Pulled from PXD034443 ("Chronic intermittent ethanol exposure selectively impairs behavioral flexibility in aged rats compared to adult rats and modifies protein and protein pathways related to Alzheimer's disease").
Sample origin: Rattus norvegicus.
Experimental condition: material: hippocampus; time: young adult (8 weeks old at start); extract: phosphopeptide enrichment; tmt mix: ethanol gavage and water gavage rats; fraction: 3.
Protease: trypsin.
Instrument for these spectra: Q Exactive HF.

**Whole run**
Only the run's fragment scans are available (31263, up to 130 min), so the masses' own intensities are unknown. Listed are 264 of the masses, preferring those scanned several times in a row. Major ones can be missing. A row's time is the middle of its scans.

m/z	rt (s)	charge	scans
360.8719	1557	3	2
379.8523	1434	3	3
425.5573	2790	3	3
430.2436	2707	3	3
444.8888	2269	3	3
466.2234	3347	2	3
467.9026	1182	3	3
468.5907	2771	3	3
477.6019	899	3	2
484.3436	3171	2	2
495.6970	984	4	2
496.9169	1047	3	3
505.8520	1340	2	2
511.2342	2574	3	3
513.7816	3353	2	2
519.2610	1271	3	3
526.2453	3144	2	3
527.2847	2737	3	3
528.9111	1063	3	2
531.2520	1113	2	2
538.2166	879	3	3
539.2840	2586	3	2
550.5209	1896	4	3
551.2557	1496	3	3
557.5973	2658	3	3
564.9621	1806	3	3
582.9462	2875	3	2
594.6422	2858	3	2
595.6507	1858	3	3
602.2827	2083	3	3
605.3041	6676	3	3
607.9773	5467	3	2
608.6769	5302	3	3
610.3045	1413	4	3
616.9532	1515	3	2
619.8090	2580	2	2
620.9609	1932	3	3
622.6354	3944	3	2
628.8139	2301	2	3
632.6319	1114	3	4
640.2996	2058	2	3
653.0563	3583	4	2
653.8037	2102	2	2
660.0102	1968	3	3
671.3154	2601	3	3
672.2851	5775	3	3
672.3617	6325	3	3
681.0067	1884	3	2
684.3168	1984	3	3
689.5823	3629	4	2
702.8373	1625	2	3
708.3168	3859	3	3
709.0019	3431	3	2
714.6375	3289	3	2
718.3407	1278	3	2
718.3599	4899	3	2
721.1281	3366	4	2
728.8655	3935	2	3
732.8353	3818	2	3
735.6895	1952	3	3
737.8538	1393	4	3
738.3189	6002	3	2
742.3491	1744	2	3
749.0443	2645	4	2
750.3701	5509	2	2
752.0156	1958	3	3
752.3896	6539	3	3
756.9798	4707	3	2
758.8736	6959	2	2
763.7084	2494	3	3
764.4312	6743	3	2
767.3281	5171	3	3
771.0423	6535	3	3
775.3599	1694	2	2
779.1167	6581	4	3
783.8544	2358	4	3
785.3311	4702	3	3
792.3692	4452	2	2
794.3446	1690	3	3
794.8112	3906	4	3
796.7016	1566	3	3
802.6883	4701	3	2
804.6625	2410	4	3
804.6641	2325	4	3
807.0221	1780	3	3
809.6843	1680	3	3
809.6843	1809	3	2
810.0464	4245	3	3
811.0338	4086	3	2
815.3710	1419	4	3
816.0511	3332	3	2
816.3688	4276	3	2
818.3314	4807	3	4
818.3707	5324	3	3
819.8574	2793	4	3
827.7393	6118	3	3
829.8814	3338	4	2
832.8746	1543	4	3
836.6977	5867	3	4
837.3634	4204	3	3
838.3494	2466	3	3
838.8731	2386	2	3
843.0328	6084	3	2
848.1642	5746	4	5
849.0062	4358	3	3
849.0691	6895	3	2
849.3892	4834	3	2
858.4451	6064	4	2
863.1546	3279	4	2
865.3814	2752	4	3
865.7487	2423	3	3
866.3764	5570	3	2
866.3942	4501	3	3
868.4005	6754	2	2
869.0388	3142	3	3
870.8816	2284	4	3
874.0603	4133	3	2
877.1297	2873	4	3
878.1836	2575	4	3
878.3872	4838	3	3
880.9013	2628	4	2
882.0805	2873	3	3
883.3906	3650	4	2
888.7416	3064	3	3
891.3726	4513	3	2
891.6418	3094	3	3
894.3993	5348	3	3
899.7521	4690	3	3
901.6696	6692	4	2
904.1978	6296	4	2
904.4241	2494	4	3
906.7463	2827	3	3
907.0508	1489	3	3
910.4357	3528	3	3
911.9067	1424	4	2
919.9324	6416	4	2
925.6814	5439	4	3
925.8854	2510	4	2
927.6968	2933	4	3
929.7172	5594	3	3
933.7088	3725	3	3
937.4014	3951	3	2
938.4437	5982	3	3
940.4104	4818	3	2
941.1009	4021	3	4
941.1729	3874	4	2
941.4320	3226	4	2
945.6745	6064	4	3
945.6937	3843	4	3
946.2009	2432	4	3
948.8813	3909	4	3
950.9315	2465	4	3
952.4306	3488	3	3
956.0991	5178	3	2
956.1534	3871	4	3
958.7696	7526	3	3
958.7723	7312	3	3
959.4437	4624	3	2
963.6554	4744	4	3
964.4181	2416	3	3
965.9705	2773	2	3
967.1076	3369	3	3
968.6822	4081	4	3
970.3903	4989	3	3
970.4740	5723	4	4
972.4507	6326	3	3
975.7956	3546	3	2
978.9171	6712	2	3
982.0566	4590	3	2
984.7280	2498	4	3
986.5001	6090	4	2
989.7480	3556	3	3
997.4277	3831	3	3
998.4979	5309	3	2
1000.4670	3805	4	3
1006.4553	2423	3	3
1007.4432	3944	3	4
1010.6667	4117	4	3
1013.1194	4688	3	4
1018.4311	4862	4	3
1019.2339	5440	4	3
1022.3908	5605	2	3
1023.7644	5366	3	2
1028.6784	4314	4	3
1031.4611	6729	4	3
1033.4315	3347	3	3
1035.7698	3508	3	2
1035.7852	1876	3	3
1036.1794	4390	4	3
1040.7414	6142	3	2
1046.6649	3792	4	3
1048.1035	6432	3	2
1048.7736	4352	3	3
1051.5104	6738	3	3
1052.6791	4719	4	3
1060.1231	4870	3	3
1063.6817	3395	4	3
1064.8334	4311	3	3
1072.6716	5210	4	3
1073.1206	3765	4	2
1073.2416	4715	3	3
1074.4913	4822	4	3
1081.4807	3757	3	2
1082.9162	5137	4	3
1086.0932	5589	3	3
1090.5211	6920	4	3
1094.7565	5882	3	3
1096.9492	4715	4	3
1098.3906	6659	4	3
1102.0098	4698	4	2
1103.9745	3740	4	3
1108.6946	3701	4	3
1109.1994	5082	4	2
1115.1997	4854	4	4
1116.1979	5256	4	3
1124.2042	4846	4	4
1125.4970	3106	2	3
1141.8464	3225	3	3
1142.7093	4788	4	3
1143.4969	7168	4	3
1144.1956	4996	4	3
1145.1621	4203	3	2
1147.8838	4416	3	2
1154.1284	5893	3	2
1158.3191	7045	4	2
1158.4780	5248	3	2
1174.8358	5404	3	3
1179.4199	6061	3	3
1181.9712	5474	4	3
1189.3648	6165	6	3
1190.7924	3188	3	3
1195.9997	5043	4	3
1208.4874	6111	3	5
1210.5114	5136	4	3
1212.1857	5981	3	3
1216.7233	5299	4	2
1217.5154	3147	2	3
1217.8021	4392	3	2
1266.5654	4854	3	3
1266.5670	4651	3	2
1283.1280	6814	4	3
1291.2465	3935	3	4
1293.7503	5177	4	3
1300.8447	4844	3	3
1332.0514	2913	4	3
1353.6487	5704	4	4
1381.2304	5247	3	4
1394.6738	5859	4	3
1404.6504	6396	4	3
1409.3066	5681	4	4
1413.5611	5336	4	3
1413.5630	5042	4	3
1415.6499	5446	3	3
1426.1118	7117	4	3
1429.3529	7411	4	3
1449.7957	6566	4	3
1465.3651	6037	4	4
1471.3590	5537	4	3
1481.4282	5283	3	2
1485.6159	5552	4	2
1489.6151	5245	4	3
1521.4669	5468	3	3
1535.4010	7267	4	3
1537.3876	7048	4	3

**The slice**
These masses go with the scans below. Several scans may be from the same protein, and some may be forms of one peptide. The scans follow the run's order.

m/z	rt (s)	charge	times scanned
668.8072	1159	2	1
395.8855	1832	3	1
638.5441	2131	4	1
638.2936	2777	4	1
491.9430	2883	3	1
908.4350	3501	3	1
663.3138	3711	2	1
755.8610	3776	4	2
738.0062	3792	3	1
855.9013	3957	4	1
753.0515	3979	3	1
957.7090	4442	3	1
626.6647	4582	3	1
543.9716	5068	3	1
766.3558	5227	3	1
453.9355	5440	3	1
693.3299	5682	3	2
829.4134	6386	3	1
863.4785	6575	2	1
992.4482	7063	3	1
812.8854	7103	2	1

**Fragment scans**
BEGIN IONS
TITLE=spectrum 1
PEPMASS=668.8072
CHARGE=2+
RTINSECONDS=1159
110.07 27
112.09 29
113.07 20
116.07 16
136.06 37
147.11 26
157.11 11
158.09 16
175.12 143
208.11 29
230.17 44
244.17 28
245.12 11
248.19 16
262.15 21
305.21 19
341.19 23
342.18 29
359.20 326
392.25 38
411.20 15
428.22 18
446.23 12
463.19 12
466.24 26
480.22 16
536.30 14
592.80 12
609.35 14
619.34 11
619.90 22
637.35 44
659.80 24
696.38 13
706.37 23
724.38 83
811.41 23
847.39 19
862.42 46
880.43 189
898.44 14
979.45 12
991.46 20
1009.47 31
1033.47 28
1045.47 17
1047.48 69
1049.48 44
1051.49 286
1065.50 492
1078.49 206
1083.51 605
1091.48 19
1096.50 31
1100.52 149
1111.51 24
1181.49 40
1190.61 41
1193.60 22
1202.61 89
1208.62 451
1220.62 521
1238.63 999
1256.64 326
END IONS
Suggested sequence: (+304.21)-SGSTSSS(+79.97)PSR [95%]; or (+304.21)-SGSTSS(+79.97)SPSR [5%]
The fragments leave the site open.
From: Delta(14)-sterol reductase LBR (Lbr, O08984)
Fragment annotation (top candidate):
ion	m/z
immonium R-NH3	112.09
y1-H2O+	157.11
y1-NH3+	158.09
y1+	175.12
y2-NH3+	245.12
y2+	262.15
cleaved tag	305.21
y3-H2O+	341.19
y3-NH3+	342.18
y3+	359.20
b1+	392.25
y4-H3PO4+	428.22
b3+	536.30
a4+	609.35
b4-H2O+	619.34
b4+	637.35
p-H2O++	659.80
a5+	696.38
b5-H2O+	706.37
b5+	724.38
b6+	811.41
y9-H3PO4+	847.39
b7-H3PO4+	880.43

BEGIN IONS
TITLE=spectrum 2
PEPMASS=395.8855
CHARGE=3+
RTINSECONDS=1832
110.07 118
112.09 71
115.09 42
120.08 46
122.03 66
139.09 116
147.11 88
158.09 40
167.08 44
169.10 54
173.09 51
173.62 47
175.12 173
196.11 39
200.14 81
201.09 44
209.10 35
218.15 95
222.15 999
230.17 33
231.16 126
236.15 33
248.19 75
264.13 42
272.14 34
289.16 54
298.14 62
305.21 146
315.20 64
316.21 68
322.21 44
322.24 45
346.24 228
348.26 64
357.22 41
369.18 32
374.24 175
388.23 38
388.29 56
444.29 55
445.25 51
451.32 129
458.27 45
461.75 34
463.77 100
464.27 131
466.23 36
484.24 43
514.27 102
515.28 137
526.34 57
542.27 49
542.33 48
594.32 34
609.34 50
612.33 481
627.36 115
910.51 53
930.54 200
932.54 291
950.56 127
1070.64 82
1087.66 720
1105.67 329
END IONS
Suggested sequence: (+304.21)-RIS(+79.97)GVNR [90%]
From: NADH dehydrogenase [ubiquinone] 1 alpha subcomplex subunit 1 (Ndufa1_predicted, A6JMH9)
Fragment annotation:
ion	m/z
immonium R-NH3	112.09
y1-NH3+	158.09
y1+	175.12
b1++	231.16
y2-NH3+	272.14
y2+	289.16
cleaved tag	305.21
b3-H3PO4++	322.21
y3+	388.23
y4+	445.25
y5-H3PO4+	514.27
y6-H3PO4+	627.36

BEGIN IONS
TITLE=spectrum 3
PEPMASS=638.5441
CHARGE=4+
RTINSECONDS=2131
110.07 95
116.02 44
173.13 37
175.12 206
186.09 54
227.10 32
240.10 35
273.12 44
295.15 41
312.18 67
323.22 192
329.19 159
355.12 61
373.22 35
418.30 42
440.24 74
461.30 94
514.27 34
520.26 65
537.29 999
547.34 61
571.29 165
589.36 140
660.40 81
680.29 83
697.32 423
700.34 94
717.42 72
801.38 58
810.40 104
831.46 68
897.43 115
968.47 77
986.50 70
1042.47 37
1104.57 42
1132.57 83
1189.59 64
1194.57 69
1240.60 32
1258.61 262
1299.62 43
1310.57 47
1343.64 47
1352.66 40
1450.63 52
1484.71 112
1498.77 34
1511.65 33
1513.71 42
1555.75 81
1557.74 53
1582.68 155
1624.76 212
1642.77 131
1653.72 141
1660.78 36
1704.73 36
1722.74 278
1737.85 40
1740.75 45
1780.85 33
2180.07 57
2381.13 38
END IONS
Suggested sequence: (+304.21)-AGGSPASYHGS(+79.97)PEASLC(+57.02)PQHR with an M+1 precursor [95%]
From: Epsin 2 (Epn2, F1LQ45)
Fragment annotation:
ion	m/z
immonium H	110.07
y1+	175.12
int. PE	227.10
y2-NH3+	295.15
y2+	312.18
y3+	440.24
y4-NH3+	520.26
y4+	537.29
y5-NH3+	680.29
y5+	697.32
y6+	810.40
y7+	897.43
y8+	968.47
a9+	1104.57
b9+	1132.57
b10+	1189.59
y10+	1194.57
b11-H3PO4+	1258.61
b13-H3PO4+	1484.71
b14-H3PO4+	1555.75
b13+	1582.68
b15-H3PO4+	1642.77
b14+	1653.72
b15-H2O+	1722.74
b15+	1740.75

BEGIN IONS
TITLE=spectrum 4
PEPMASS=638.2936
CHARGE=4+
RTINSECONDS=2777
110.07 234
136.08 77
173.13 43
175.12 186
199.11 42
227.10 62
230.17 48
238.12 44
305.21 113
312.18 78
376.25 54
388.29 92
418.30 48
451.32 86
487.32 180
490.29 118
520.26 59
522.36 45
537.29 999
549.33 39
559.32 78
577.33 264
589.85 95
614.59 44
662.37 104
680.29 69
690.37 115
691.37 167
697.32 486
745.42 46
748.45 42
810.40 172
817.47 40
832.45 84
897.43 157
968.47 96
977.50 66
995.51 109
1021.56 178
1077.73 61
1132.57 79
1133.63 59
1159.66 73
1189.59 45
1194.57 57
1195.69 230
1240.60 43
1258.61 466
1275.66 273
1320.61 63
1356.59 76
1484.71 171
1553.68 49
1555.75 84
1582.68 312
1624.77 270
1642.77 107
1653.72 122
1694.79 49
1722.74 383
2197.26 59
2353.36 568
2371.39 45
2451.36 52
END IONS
Suggested sequence: (+304.21)-AGGSPASYHGS(+79.97)PEASLC(+57.02)PQHR [99%]
From: Epsin 2 (Epn2, F1LQ45)
Fragment annotation:
ion	m/z
immonium H	110.07
immonium Y	136.08
y1+	175.12
int. PE-CO	199.11
int. PE	227.10
cleaved tag	305.21
y2+	312.18
b1+	376.25
b3+	490.29
y4-NH3+	520.26
y4+	537.29
a4+	549.33
b4-H2O+	559.32
b4+	577.33
y5-NH3+	680.29
y5+	697.32
b6+	745.42
y6+	810.40
b7+	832.45
y7+	897.43
y8+	968.47
b8-H2O+	977.50
b8+	995.51
b9+	1132.57
b10+	1189.59
y10+	1194.57
b11-H3PO4+	1258.61
y12-H3PO4+	1320.61
b11+	1356.59
b13-H3PO4+	1484.71
b14-H3PO4+	1555.75
b13+	1582.68
b15-H3PO4+	1642.77
b14+	1653.72
b15-H2O+	1722.74

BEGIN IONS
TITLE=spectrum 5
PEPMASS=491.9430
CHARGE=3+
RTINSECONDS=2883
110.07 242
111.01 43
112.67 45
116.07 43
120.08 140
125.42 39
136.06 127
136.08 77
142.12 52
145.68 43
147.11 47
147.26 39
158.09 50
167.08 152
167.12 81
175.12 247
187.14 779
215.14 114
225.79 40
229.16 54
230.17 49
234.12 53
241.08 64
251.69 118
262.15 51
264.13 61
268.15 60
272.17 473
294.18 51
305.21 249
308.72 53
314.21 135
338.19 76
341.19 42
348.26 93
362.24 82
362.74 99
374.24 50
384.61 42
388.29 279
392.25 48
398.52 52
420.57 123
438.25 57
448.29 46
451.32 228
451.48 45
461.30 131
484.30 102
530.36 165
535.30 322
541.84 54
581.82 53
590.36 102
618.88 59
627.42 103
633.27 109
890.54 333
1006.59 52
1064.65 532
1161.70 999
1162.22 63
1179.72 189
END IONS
Suggested sequence: none found

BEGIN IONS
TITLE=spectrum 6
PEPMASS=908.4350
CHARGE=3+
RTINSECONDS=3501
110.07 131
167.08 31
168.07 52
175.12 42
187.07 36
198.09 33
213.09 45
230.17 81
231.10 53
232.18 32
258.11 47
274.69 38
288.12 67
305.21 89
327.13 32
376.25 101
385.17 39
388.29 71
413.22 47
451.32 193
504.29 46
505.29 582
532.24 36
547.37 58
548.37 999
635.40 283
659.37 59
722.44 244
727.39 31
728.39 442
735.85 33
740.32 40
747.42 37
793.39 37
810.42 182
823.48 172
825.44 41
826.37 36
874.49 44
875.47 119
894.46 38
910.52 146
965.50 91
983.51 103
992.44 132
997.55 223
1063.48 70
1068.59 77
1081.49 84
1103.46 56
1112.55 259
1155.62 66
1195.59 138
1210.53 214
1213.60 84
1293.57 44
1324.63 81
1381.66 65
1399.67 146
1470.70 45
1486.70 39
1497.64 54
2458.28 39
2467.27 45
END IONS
Suggested sequence: (+304.21)-AEPGS(+79.97)PSAETEGASASSTSSPK(+304.21) [99%]
From: Myristoylated alanine-rich C-kinase substrate (Marcks, P30009)
Fragment annotation:
ion	m/z
int. EG	187.07
int. ET-H2O	213.09
int. ET	231.10
int. EGA	258.11
y2++	274.69
int. SAE	288.12
cleaved tag	305.21
b1+	376.25
int. PSAE	385.17
y1+	451.32
b2+	505.29
y2+	548.37
y3+	635.40
b4+	659.37
y4+	722.44
b5-H3PO4+	728.39
y5+	823.48
b6-H3PO4+	825.44
b5+	826.37
y6+	910.52
b8-H3PO4+	983.51
b7-H2O+	992.44
y7+	997.55
b8-H2O+	1063.48
y8+	1068.59
b8+	1081.49
b9-H3PO4+	1112.55
y9+	1155.62
b9+	1210.53
b10-H3PO4+	1213.60
b10-H2O+	1293.57
b12-H3PO4+	1399.67
b13-H3PO4+	1470.70
b12+	1497.64

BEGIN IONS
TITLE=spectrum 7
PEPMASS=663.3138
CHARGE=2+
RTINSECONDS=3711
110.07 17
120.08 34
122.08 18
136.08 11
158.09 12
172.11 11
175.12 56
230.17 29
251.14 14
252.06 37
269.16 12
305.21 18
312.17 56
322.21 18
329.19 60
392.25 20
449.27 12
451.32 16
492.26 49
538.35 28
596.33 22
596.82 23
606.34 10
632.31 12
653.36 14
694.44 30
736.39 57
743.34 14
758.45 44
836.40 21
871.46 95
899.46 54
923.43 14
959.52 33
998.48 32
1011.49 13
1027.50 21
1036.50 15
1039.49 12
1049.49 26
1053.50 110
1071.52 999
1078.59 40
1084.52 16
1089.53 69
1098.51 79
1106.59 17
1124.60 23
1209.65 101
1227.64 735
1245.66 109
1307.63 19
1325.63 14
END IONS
Suggested sequence: (+304.21)-SGFGT(+79.97)YPGR [90%]
From: Tripartite motif-containing protein 46 (Trim46, A0A0G2JXN2)
Fragment annotation:
ion	m/z
immonium F	120.08
immonium Y	136.08
y1-NH3+	158.09
y1+	175.12
cleaved tag	305.21
y3-NH3+	312.17
y3+	329.19
b1+	392.25
b2+	449.27
y4+	492.26
b3+	596.33
y6-H3PO4+	632.31
b4+	653.36
b5-H3PO4+	736.39
y8-H3PO4+	836.40
b6-H3PO4+	899.46

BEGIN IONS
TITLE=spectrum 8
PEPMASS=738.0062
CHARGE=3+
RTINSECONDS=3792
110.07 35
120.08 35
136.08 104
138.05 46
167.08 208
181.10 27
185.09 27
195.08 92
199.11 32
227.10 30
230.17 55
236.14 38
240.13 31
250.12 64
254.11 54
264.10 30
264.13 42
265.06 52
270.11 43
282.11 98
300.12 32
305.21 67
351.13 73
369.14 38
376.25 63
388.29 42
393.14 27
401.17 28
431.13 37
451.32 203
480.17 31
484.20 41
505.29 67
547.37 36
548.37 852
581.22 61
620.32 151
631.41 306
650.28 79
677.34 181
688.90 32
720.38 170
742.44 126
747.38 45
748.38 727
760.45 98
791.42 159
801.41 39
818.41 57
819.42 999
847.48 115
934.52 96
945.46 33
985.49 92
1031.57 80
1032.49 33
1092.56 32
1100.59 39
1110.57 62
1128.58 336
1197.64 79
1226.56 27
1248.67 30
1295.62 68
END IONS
Suggested sequence: (+304.21)-AEDGAAPS(+79.97)PSSET(+79.97)PK(+304.21) [98%]
From: Myristoylated alanine-rich C-kinase substrate (Marcks, P30009)
Fragment annotation:
ion	m/z
int. PS-H2O	167.08
int. PS	185.09
int. AAP	240.13
int. PS(+79.97)	265.06
cleaved tag	305.21
b1+	376.25
int. PSSE	401.17
y1+	451.32
b2+	505.29
y2+	548.37
b3+	620.32
y3-H3PO4+	631.41
b4+	677.34
a5+	720.38
b5+	748.38
y4-H3PO4+	760.45
a6+	791.42
b6-H2O+	801.41
b6+	819.42
y5-H3PO4+	847.48
y6-H3PO4+	934.52
y5+	945.46
b8-H3PO4+	985.49
y7-H3PO4+	1031.57
y6+	1032.49
y9-H3PO4+	1295.62

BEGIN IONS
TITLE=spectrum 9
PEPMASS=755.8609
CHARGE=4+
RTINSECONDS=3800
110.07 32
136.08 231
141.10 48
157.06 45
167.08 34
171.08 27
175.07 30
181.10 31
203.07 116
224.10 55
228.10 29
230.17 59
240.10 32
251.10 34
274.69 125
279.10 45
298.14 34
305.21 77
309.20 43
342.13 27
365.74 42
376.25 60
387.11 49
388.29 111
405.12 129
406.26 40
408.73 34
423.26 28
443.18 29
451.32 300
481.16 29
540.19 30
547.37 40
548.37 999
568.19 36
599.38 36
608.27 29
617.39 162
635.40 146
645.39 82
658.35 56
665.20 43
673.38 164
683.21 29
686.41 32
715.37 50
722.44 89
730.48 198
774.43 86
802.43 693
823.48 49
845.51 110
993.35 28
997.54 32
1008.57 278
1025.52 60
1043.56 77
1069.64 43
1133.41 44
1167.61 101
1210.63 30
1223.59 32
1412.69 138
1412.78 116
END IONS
Relative to scan 6, this peptide measures about 297.13 Da heavier. Shared peaks include scan 6's b1+, y1+, y2+, y2++, y3+, y4+, y5+ and y7+. Moved by the same mass: that scan's b2+ to 802.43 (b5+ here).
Suggested sequence: (+304.21)-AEPAEPGS(+79.97)PSAETEGASASSTSSPK(+304.21) [70%]; or (+304.21)-AEPAEPGSPSAETEGAS(+79.97)ASSTSSPK(+304.21) [10%]; or (+304.21)-AEPAEPGSPS(+79.97)AETEGASASSTSSPK(+304.21) [5%]
The fragments leave the site open.
From: Myristoylated alanine-rich C-kinase substrate (Marcks, P30009)
Fragment annotation (top candidate):
ion	m/z
int. SS-H2O	157.06
int. SS	175.07
y2++	274.69
int. EPA	298.14
cleaved tag	305.21
y3-H2O++	309.20
b1+	376.25
y1+	451.32
y2+	548.37
y3-H2O+	617.39
y3+	635.40
a4+	645.39
b4+	673.38
y4+	722.44
a5+	774.43
b5+	802.43
y5+	823.48
y7+	997.54
b8-H3PO4+	1025.52

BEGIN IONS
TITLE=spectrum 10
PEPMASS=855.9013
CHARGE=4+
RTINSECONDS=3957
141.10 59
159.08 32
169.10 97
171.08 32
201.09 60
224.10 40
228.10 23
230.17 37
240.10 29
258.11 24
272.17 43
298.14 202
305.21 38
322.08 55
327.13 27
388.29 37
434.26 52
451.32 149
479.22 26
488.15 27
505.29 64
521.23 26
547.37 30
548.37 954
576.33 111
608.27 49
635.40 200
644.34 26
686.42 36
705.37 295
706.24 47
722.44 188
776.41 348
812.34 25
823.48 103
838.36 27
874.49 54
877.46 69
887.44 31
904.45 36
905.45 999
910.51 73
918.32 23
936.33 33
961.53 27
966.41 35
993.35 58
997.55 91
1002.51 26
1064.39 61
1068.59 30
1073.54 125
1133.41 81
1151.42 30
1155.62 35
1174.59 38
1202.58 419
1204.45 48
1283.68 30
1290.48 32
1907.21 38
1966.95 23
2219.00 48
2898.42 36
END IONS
Relative to scan 6, the neutral mass is about 697.29 Da heavier. Shared peaks include that scan's y2+, y3+, y4+, y5+, y6+, y7+, y8+ and y9+. Moved by the same mass: that scan's b1+ to 1073.54 (b8+ here), b2+ to 1202.58 (b9+ here).
Suggested sequence: (+304.21)-EAAEAEPAEPGS(+79.97)PSAETEGASASSTSSPK(+304.21) [80%]; or (+304.21)-EAAEAEPAEPGSPS(+79.97)AETEGASASSTSSPK(+304.21) [10%]; or (+304.21)-EAAEAEPAEPGSPSAET(+79.97)EGASASSTSSPK(+304.21) [5%]
The fragments leave the site open.
From: Myristoylated alanine-rich C-kinase substrate (Marcks, P30009)
Fragment annotation (top candidate):
ion	m/z
int. PA-CO	141.10
int. SA	159.08
int. PA	169.10
int. AE	201.09
int. EGA-H2O	240.10
int. EGA	258.11
int. AEP	298.14
cleaved tag	305.21
int. PGS(+79.97)	322.08
b1+	434.26
y1+	451.32
b2+	505.29
y2+	548.37
b3+	576.33
y3+	635.40
b4+	705.37
y4+	722.44
b5+	776.41
y5+	823.48
a6+	877.46
b6-H2O+	887.44
b6+	905.45
y6+	910.51
y7+	997.55
b7+	1002.51
y8+	1068.59
b8+	1073.54
y9+	1155.62
a9+	1174.59
b9+	1202.58
y11+	1283.68
y18-H3PO4+	1966.95
y20+	2219.00

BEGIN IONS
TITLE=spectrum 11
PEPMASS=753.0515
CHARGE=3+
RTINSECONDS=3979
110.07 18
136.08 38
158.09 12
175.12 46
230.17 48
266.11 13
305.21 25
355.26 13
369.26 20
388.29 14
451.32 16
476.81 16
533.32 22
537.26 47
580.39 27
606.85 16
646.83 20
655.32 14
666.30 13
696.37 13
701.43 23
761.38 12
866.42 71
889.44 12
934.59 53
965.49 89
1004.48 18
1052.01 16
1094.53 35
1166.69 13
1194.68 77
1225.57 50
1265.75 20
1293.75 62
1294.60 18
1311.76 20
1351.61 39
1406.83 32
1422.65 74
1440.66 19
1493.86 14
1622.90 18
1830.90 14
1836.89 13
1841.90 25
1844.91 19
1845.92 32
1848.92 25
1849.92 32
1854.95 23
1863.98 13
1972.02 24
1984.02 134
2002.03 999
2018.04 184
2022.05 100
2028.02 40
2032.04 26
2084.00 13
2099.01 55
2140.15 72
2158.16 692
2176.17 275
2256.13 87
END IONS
Suggested sequence: (+304.21)-K(+304.21)AGS(+79.97)MEVLSETSSSR [99%]
From: Inositol hexakisphosphate and diphosphoinositol-pentakisphosphate kinase 1 (Ppip5k1, P0C644)
Fragment annotation:
ion	m/z
y1-NH3+	158.09
y1+	175.12
cleaved tag	305.21
b1++	369.26
b5-H3PO4++	533.32
y5+	537.26
b6++	646.83
y6+	666.30
b7++	696.37
y8+	866.42
b4-H3PO4+	934.59
y9+	965.49
y10+	1094.53
b6-H3PO4+	1194.68
y11+	1225.57
b7-H3PO4+	1293.75
y12-H3PO4+	1294.60
y13-H3PO4+	1351.61
b8-H3PO4+	1406.83
y14-H3PO4+	1422.65
b9-H3PO4+	1493.86
b10-H3PO4+	1622.90

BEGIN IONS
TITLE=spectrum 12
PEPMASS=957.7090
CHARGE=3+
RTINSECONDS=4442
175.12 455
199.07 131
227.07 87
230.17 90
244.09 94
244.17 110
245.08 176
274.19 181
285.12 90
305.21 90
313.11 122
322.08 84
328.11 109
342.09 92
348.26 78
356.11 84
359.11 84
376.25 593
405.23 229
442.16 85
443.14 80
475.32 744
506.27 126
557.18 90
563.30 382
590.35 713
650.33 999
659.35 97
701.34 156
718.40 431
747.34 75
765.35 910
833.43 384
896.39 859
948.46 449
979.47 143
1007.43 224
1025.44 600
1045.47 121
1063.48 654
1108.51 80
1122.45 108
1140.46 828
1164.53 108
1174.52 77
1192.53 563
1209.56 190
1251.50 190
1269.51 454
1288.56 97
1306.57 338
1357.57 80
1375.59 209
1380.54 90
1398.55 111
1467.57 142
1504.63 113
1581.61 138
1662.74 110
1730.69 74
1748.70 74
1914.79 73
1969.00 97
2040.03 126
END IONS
Suggested sequence: (+304.21)-AVDQDDDENS(+79.97)EEDEMDSGTMVR [99%]
From: non-specific serine/threonine protein kinase (Stk4, A0A8I5Y708)
Fragment annotation:
ion	m/z
y1+	175.12
int. DE-H2O	227.07
int. DQ	244.09
int. DE	245.08
y2+	274.19
cleaved tag	305.21
a1+	348.26
b1+	376.25
y3+	405.23
b2+	475.32
y4+	506.27
y5+	563.30
b3+	590.35
y6+	650.33
b4+	718.40
y7-H2O+	747.34
y7+	765.35
b5+	833.43
y8+	896.39
b6+	948.46
y9-H2O+	1007.43
y9+	1025.44
b7-H2O+	1045.47
b7+	1063.48
y10-H2O+	1122.45
y10+	1140.46
a8+	1164.53
b8-H2O+	1174.52
b8+	1192.53
y11-H2O+	1251.50
y11+	1269.51
b9-H2O+	1288.56
b9+	1306.57
b10-H3PO4+	1375.59
y12-H2O+	1380.54
y12+	1398.55
y13-H3PO4+	1467.57
b11-H3PO4+	1504.63
y14-H3PO4+	1581.61
b13-H3PO4+	1748.70

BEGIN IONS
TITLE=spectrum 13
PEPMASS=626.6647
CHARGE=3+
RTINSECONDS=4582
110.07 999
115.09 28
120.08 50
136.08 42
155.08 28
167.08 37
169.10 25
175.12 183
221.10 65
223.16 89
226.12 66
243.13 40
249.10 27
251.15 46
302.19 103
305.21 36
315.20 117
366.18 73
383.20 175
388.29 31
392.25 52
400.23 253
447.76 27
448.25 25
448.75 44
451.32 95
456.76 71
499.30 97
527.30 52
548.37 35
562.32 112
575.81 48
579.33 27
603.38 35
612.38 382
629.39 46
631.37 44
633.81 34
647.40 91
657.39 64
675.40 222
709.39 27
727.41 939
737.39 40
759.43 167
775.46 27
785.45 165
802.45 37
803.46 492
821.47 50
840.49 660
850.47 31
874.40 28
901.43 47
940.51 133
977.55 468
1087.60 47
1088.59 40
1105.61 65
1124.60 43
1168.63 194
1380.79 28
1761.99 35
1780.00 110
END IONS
Suggested sequence: (+304.21)-ST(+79.97)SIQHIDIVPQR [50%]; or (+304.21)-STS(+79.97)IQHIDIVPQR [45%]
The fragments leave the site open.
From: Synemin (Synm, G3V9G5)
Fragment annotation (top candidate):
ion	m/z
immonium H	110.07
y1+	175.12
int. HI-CO	223.16
int. PQ	226.12
int. HI	251.15
cleaved tag	305.21
int. HID	366.18
y3-NH3+	383.20
b1+	392.25
y3+	400.23
y4+	499.30
b7-H3PO4++	527.30
b3-H3PO4+	562.32
y5+	612.38
b8++	633.81
b4-H3PO4+	675.40
y6+	727.41
b5-H3PO4+	803.46
y7+	840.49
b5+	901.43
b6-H3PO4+	940.51
y8+	977.55
y9-H2O+	1087.60
y9-NH3+	1088.59
y9+	1105.61
b8-H3PO4+	1168.63
b10-H3PO4+	1380.79

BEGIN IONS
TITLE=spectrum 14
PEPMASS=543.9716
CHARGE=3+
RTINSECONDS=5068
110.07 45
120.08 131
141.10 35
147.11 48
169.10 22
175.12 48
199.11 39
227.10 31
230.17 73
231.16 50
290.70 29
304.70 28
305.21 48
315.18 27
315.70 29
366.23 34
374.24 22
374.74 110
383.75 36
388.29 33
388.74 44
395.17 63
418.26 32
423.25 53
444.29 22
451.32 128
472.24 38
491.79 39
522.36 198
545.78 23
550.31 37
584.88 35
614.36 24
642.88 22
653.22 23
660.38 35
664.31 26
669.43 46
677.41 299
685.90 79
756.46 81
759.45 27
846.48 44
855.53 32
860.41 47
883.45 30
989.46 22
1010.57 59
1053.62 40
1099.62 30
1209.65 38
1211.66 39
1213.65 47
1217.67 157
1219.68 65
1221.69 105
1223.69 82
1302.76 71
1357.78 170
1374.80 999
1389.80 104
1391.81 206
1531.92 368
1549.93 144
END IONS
Suggested sequence: (+304.21)-RFS(+79.97)VSFAK(+304.21) [99%]
From: Inositol hexakisphosphate and diphosphoinositol-pentakisphosphate kinase 1 (Ppip5k1, P0C644)
Fragment annotation:
ion	m/z
immonium F	120.08
b1++	231.16
b2++	304.70
cleaved tag	305.21
b4-H3PO4++	388.74
y1+	451.32
b5-H2O++	472.24
y2+	522.36
b6-H2O++	545.78
y3+	669.43
b3-H3PO4+	677.41
y4+	756.46
y5+	855.53
b6-H3PO4+	1010.57

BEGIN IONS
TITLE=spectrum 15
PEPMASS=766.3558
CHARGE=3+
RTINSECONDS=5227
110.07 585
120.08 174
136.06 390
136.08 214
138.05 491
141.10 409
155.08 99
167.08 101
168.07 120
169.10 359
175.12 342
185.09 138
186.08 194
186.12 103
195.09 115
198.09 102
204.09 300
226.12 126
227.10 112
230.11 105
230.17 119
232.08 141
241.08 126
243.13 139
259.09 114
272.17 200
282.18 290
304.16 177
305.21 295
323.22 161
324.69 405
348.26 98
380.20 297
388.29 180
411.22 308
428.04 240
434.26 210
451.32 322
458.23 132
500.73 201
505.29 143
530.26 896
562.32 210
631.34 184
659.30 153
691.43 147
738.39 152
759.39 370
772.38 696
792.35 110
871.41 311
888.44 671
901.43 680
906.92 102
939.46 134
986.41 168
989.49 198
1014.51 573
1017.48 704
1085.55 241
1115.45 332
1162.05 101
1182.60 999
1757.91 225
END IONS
Suggested sequence: (+304.21)-EAGS(+79.97)QEEPALELEPEER [99%]
From: Formin homology 2 domain containing 3 (Fhod3, F1LRX2)
Fragment annotation:
ion	m/z
int. PA-CO	141.10
int. PA	169.10
y1+	175.12
int. EP	227.10
int. EE-H2O	241.08
int. LE	243.13
int. EE	259.09
int. PAL	282.18
y2+	304.16
cleaved tag	305.21
int. EPAL	411.22
b1+	434.26
b2+	505.29
y4+	530.26
b3+	562.32
b4-H3PO4+	631.34
y5+	659.30
b5-H3PO4+	759.39
y6+	772.38
b6-H3PO4+	888.44
y7+	901.43
b6+	986.41
y8+	1014.51
b7-H3PO4+	1017.48
y9+	1085.55
b7+	1115.45
y10+	1182.60

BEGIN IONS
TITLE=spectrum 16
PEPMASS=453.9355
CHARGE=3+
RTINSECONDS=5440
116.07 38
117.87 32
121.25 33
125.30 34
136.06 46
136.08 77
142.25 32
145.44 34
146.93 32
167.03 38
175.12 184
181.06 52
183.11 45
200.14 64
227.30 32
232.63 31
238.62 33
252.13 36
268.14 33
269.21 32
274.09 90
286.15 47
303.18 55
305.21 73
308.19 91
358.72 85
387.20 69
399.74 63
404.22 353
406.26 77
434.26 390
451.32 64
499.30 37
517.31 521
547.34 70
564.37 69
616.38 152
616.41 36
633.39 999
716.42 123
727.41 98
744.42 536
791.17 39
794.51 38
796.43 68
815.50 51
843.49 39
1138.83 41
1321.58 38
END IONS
Suggested sequence: (+304.21)-YYLVLTQR [85%]
From: Dynein regulatory complex protein 1 (Drc1, Q5XI65)
Fragment annotation:
ion	m/z
immonium Y	136.08
y1+	175.12
y2-NH3+	286.15
y2+	303.18
cleaved tag	305.21
y3-NH3+	387.20
y3+	404.22
y4-H2O+	499.30
y4+	517.31
y5+	616.38
a3+	716.42
b3+	744.42
a4+	815.50
b4+	843.49

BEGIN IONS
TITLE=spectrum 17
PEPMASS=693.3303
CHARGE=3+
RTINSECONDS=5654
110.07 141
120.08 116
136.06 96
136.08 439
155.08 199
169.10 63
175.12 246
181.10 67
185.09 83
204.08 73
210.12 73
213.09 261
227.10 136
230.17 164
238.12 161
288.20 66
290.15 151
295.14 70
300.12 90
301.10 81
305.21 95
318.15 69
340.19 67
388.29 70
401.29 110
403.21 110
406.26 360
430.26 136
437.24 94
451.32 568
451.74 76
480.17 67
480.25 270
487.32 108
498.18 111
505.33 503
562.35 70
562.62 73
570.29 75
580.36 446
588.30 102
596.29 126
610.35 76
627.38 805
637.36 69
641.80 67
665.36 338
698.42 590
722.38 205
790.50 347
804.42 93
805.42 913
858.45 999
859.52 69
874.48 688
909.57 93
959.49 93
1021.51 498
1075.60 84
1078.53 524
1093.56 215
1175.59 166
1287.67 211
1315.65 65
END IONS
Suggested sequence: (+304.21)-TVC(+57.02)GT(+79.97)PGYC(+57.02)APEILR [99%]
From: Calcium/calmodulin-dependent protein kinase type IV (Camk4, P13234)
Fragment annotation:
ion	m/z
immonium Y	136.08
int. PG	155.08
int. AP	169.10
y1+	175.12
int. PE	227.10
y2+	288.20
cleaved tag	305.21
int. PGY	318.15
int. PEI	340.19
y3+	401.29
b1+	406.26
b2-H2O+	487.32
b2+	505.33
y10++	588.30
y5-NH3+	610.35
y5+	627.38
a3+	637.36
b3+	665.36
y6+	698.42
b4+	722.38
b5-H3PO4+	805.42
y7+	858.45
b7-H3PO4+	959.49
y8+	1021.51
y9+	1078.53
y10+	1175.59
y12-H3PO4+	1315.65

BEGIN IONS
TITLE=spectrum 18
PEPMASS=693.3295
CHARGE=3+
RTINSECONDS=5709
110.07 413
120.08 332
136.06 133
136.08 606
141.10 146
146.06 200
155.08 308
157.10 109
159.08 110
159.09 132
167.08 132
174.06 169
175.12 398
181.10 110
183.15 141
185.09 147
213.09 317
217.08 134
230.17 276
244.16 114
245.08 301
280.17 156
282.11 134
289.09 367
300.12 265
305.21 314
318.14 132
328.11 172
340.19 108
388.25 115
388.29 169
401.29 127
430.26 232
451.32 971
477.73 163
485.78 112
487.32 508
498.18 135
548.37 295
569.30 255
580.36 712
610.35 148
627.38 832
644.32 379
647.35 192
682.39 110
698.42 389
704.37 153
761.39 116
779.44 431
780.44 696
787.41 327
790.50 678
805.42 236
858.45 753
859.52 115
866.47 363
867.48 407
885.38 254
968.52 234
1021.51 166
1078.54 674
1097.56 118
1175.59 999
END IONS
The same precursor as scan 17. A modification may sit on another residue here, which would move the fragments between the two sites. Shared peaks include that scan's y1+, y3+, y5+, y6+, y7+, y8+, y9+ and y10+.
Suggested sequence: (+304.21)-T(+79.97)VC(+57.02)GTPGYC(+57.02)APEILR [99%]
From: Calcium/calmodulin-dependent protein kinase type IV (Camk4, P13234)
Fragment annotation:
ion	m/z
immonium Y	136.08
y1+	175.12
cleaved tag	305.21
int. PGY	318.14
int. PEI	340.19
y3+	401.29
b2-H3PO4+	487.32
y5-NH3+	610.35
y5+	627.38
b3-H3PO4+	647.35
y6+	698.42
b4-H3PO4+	704.37
b5-H3PO4+	805.42
y7+	858.45
b5-H2O+	885.38
y8+	1021.51
y9+	1078.54
y10+	1175.59

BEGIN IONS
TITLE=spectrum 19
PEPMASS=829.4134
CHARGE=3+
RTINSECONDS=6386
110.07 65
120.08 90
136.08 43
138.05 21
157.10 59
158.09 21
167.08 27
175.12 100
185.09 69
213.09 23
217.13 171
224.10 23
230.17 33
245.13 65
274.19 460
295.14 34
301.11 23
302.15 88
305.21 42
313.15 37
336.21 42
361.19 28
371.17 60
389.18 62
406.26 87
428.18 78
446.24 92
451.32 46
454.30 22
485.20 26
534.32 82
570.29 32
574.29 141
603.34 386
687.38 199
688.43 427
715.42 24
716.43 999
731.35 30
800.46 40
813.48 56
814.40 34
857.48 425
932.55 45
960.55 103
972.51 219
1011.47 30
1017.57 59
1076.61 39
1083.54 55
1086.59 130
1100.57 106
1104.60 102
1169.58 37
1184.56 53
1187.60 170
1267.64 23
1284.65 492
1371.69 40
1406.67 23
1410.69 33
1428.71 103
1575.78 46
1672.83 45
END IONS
Suggested sequence: (+304.21)-TQS(+79.97)LPFGSPSQN(+0.98)GLLQGDVR [90%]
From: Adhesion G protein-coupled receptor A1 (Adgra1, A0ABK0LBU6)
Fragment annotation:
ion	m/z
immonium F	120.08
int. SP-CO	157.10
y1-NH3+	158.09
int. SP-H2O	167.08
y1+	175.12
int. SP	185.09
int. PF-CO	217.13
int. PF	245.13
y2+	274.19
int. PSQ-H2O	295.14
int. QN(+0.98)G	301.11
int. PFG	302.15
cleaved tag	305.21
int. PSQ	313.15
int. PFGS	389.18
b1+	406.26
int. PSQN(+0.98)	428.18
y4+	446.24
int. PSQN(+0.98)G	485.20
b2+	534.32
y5+	574.29
b3-H3PO4+	603.34
y6+	687.38
b4-H3PO4+	716.43
y7+	800.46
b5-H3PO4+	813.48
b4+	814.40
y8+	857.48
b6-H3PO4+	960.55
y9+	972.51
b7-H3PO4+	1017.57
y10-NH3+	1083.54
y10+	1100.57
b8-H3PO4+	1104.60
y11-H2O+	1169.58
b8-H2O+	1184.56
y11+	1187.60
y12-NH3+	1267.64
y12+	1284.65
y13+	1371.69
y14-H2O+	1410.69
y14+	1428.71
y15+	1575.78
y16+	1672.83

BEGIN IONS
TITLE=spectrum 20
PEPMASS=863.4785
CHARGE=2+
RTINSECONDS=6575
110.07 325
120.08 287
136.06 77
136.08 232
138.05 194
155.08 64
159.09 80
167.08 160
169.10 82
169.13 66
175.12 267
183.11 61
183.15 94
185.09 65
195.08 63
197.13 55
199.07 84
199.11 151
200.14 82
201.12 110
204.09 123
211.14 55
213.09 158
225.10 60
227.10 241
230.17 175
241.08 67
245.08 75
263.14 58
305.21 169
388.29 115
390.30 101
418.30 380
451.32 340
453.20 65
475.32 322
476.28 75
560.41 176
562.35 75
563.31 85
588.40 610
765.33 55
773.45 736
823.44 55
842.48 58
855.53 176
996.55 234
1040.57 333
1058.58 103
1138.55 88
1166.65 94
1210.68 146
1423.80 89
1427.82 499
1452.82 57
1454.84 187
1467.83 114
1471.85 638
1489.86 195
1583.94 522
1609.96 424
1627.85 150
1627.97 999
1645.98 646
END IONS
Suggested sequence: (+304.21)-LGLPTS(+79.97)PLSSTLR [98%]
From: Centrosomal protein 135 (Cep135, A0A8I6AQK7)
Fragment annotation:
ion	m/z
y1+	175.12
cleaved tag	305.21
a1+	390.30
b1+	418.30
b2+	475.32
y4+	476.28
a3+	560.41
y5+	563.31
b3+	588.40
y7+	773.45
y8-H3PO4+	842.48
b6-H3PO4+	855.53
y10-H3PO4+	1040.57
y10+	1138.55
y12-H3PO4+	1210.68

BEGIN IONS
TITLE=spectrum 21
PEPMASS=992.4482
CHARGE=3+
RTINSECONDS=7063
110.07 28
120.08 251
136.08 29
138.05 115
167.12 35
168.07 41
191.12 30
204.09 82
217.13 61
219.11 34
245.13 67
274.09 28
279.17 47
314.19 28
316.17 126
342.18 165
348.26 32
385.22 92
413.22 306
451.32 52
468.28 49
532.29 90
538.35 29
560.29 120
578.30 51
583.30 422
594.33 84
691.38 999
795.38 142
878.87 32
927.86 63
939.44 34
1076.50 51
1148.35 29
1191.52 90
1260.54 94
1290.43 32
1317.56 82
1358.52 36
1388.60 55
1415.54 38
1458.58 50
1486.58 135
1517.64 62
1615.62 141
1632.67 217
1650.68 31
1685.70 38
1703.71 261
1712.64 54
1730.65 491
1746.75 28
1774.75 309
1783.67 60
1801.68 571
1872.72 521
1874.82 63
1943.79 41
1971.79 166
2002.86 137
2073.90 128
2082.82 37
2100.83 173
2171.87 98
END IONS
Suggested sequence: (+304.21)-YDPDSGHDS(+79.97)GAEDAAVEALPPFAFL [99%]
From: Tripartite motif-containing protein 46 (Trim46, A0A0G2JXN2)
Fragment annotation:
ion	m/z
immonium H	110.07
immonium F	120.08
immonium Y	136.08
int. FA-CO	191.12
int. PF-CO	217.13
int. FA	219.11
int. PF	245.13
y2+	279.17
int. PFA	316.17
int. PPF	342.18
int. PPFA	413.22
b1+	468.28
int. PPFAF	560.29
b2+	583.30
y5+	594.33
y6+	691.38
b4+	795.38
b15-H2O++	927.86
b6+	939.44
b7+	1076.50
b8+	1191.52
b9-H3PO4+	1260.54
b10-H3PO4+	1317.56
b9+	1358.52
b11-H3PO4+	1388.60
b10+	1415.54
a11+	1458.58
b11+	1486.58
b12-H3PO4+	1517.64
b12+	1615.62
b13-H3PO4+	1632.67
b14-H3PO4+	1703.71
b13-H2O+	1712.64
b13+	1730.65
b15-H3PO4+	1774.75
b14-H2O+	1783.67
b14+	1801.68
b15+	1872.72
a16+	1943.79
b16+	1971.79
b17-H3PO4+	2002.86
b18-H3PO4+	2073.90
b17-H2O+	2082.82
b17+	2100.83
b18+	2171.87

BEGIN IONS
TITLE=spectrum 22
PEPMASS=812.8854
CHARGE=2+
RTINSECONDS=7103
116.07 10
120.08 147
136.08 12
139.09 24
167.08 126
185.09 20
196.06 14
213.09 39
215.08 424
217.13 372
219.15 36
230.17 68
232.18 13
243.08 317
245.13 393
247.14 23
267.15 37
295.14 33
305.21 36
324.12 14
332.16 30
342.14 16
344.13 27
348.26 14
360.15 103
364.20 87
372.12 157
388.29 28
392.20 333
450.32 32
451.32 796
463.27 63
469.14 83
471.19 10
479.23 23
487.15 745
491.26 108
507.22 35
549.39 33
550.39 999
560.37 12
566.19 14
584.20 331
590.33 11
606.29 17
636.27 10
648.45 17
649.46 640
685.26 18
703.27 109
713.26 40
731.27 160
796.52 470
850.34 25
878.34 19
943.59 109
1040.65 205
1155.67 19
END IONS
Suggested sequence: (+42.01)-S(+79.97)MEDPFFVVK(+304.21) [99%]
From: Syntaxin-6 (Stx6, Q63635)
Fragment annotation:
ion	m/z
immonium F	120.08
int. DP-CO	185.09
int. DP	213.09
int. PF-CO	217.13
int. FV-CO	219.15
b2-H3PO4+	243.08
int. PF	245.13
int. FV	247.14
int. FF-CO	267.15
int. FF	295.14
cleaved tag	305.21
int. DPF	360.15
b3-H3PO4+	372.12
int. PFF	392.20
y1+	451.32
b4-H3PO4+	487.15
int. PFFV	491.26
int. DPFF	507.22
y2+	550.39
b5-H3PO4+	584.20
int. PFFVV	590.33
y3+	649.46
b6-H3PO4+	731.27
y4+	796.52
b7-H3PO4+	878.34
y5+	943.59
y6+	1040.65
y7+	1155.67

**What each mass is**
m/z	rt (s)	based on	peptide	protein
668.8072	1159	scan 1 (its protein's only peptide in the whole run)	(+304.21)-SGSTSSS(+79.97)PSR (site uncertain)	Lbr (rests on one peptide)
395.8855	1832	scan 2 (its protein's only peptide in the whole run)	(+304.21)-RIS(+79.97)GVNR	NADH dehydrogenase [ubiquinone] 1 alpha subcomplex subunit 1 (A6JMH9) (rests on one peptide)
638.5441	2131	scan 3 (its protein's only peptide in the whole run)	(+304.21)-AGGSPASYHGS(+79.97)PEASLC(+57.02)PQHR with an M+1 precursor	Epn2 (rests on one peptide)
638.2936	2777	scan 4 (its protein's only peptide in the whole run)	(+304.21)-AGGSPASYHGS(+79.97)PEASLC(+57.02)PQHR	Epn2 (rests on one peptide)
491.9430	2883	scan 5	not assigned	-
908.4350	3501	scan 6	(+304.21)-AEPGS(+79.97)PSAETEGASASSTSSPK(+304.21)	Marcks
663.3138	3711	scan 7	(+304.21)-SGFGT(+79.97)YPGR	Trim46
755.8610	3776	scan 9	(+304.21)-AEPAEPGS(+79.97)PSAETEGASASSTSSPK(+304.21) (site uncertain)	Marcks
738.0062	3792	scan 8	(+304.21)-AEDGAAPS(+79.97)PSSET(+79.97)PK(+304.21)	Marcks
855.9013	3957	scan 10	(+304.21)-EAAEAEPAEPGS(+79.97)PSAETEGASASSTSSPK(+304.21) (site uncertain)	Marcks
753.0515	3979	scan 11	(+304.21)-K(+304.21)AGS(+79.97)MEVLSETSSSR	Ppip5k1
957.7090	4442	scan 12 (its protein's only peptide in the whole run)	(+304.21)-AVDQDDDENS(+79.97)EEDEMDSGTMVR	Stk4 (rests on one peptide)
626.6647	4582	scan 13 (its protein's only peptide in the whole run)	(+304.21)-ST(+79.97)SIQHIDIVPQR (site uncertain)	Synm (rests on one peptide)
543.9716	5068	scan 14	(+304.21)-RFS(+79.97)VSFAK(+304.21)	Ppip5k1
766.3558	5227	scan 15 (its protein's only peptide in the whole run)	(+304.21)-EAGS(+79.97)QEEPALELEPEER	Fhod3 (rests on one peptide)
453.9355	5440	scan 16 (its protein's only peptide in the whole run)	(+304.21)-YYLVLTQR	Drc1 (rests on one peptide)
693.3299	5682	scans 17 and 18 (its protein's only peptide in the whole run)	(+304.21)-TVC(+57.02)GT(+79.97)PGYC(+57.02)APEILR	Camk4 (rests on one peptide)
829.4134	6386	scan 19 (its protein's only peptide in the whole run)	(+304.21)-TQS(+79.97)LPFGSPSQN(+0.98)GLLQGDVR	Adgra1 (rests on one peptide)
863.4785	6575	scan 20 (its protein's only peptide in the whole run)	(+304.21)-LGLPTS(+79.97)PLSSTLR	Cep135 (rests on one peptide)
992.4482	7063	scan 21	(+304.21)-YDPDSGHDS(+79.97)GAEDAAVEALPPFAFL	Trim46
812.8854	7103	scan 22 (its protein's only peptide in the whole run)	(+42.01)-S(+79.97)MEDPFFVVK(+304.21)	Stx6 (rests on one peptide)

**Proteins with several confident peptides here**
- Scans 6, 8, 9 and 10: 4 peptides of Myristoylated alanine-rich C-kinase substrate (Marcks, P30009). These scans cover residues 102-145 of its 309 residues.
- Scans 7 and 21: 2 peptides of Tripartite motif-containing protein 46 (Trim46, A0A0G2JXN2). These scans cover residues 108-116 and 630-654 of its 759 residues.
- Scans 11 and 14: 2 peptides of Inositol hexakisphosphate and diphosphoinositol-pentakisphosphate kinase 1 (Ppip5k1, P0C644). These scans cover residues 981-995 and 1068-1075 of its 1434 residues.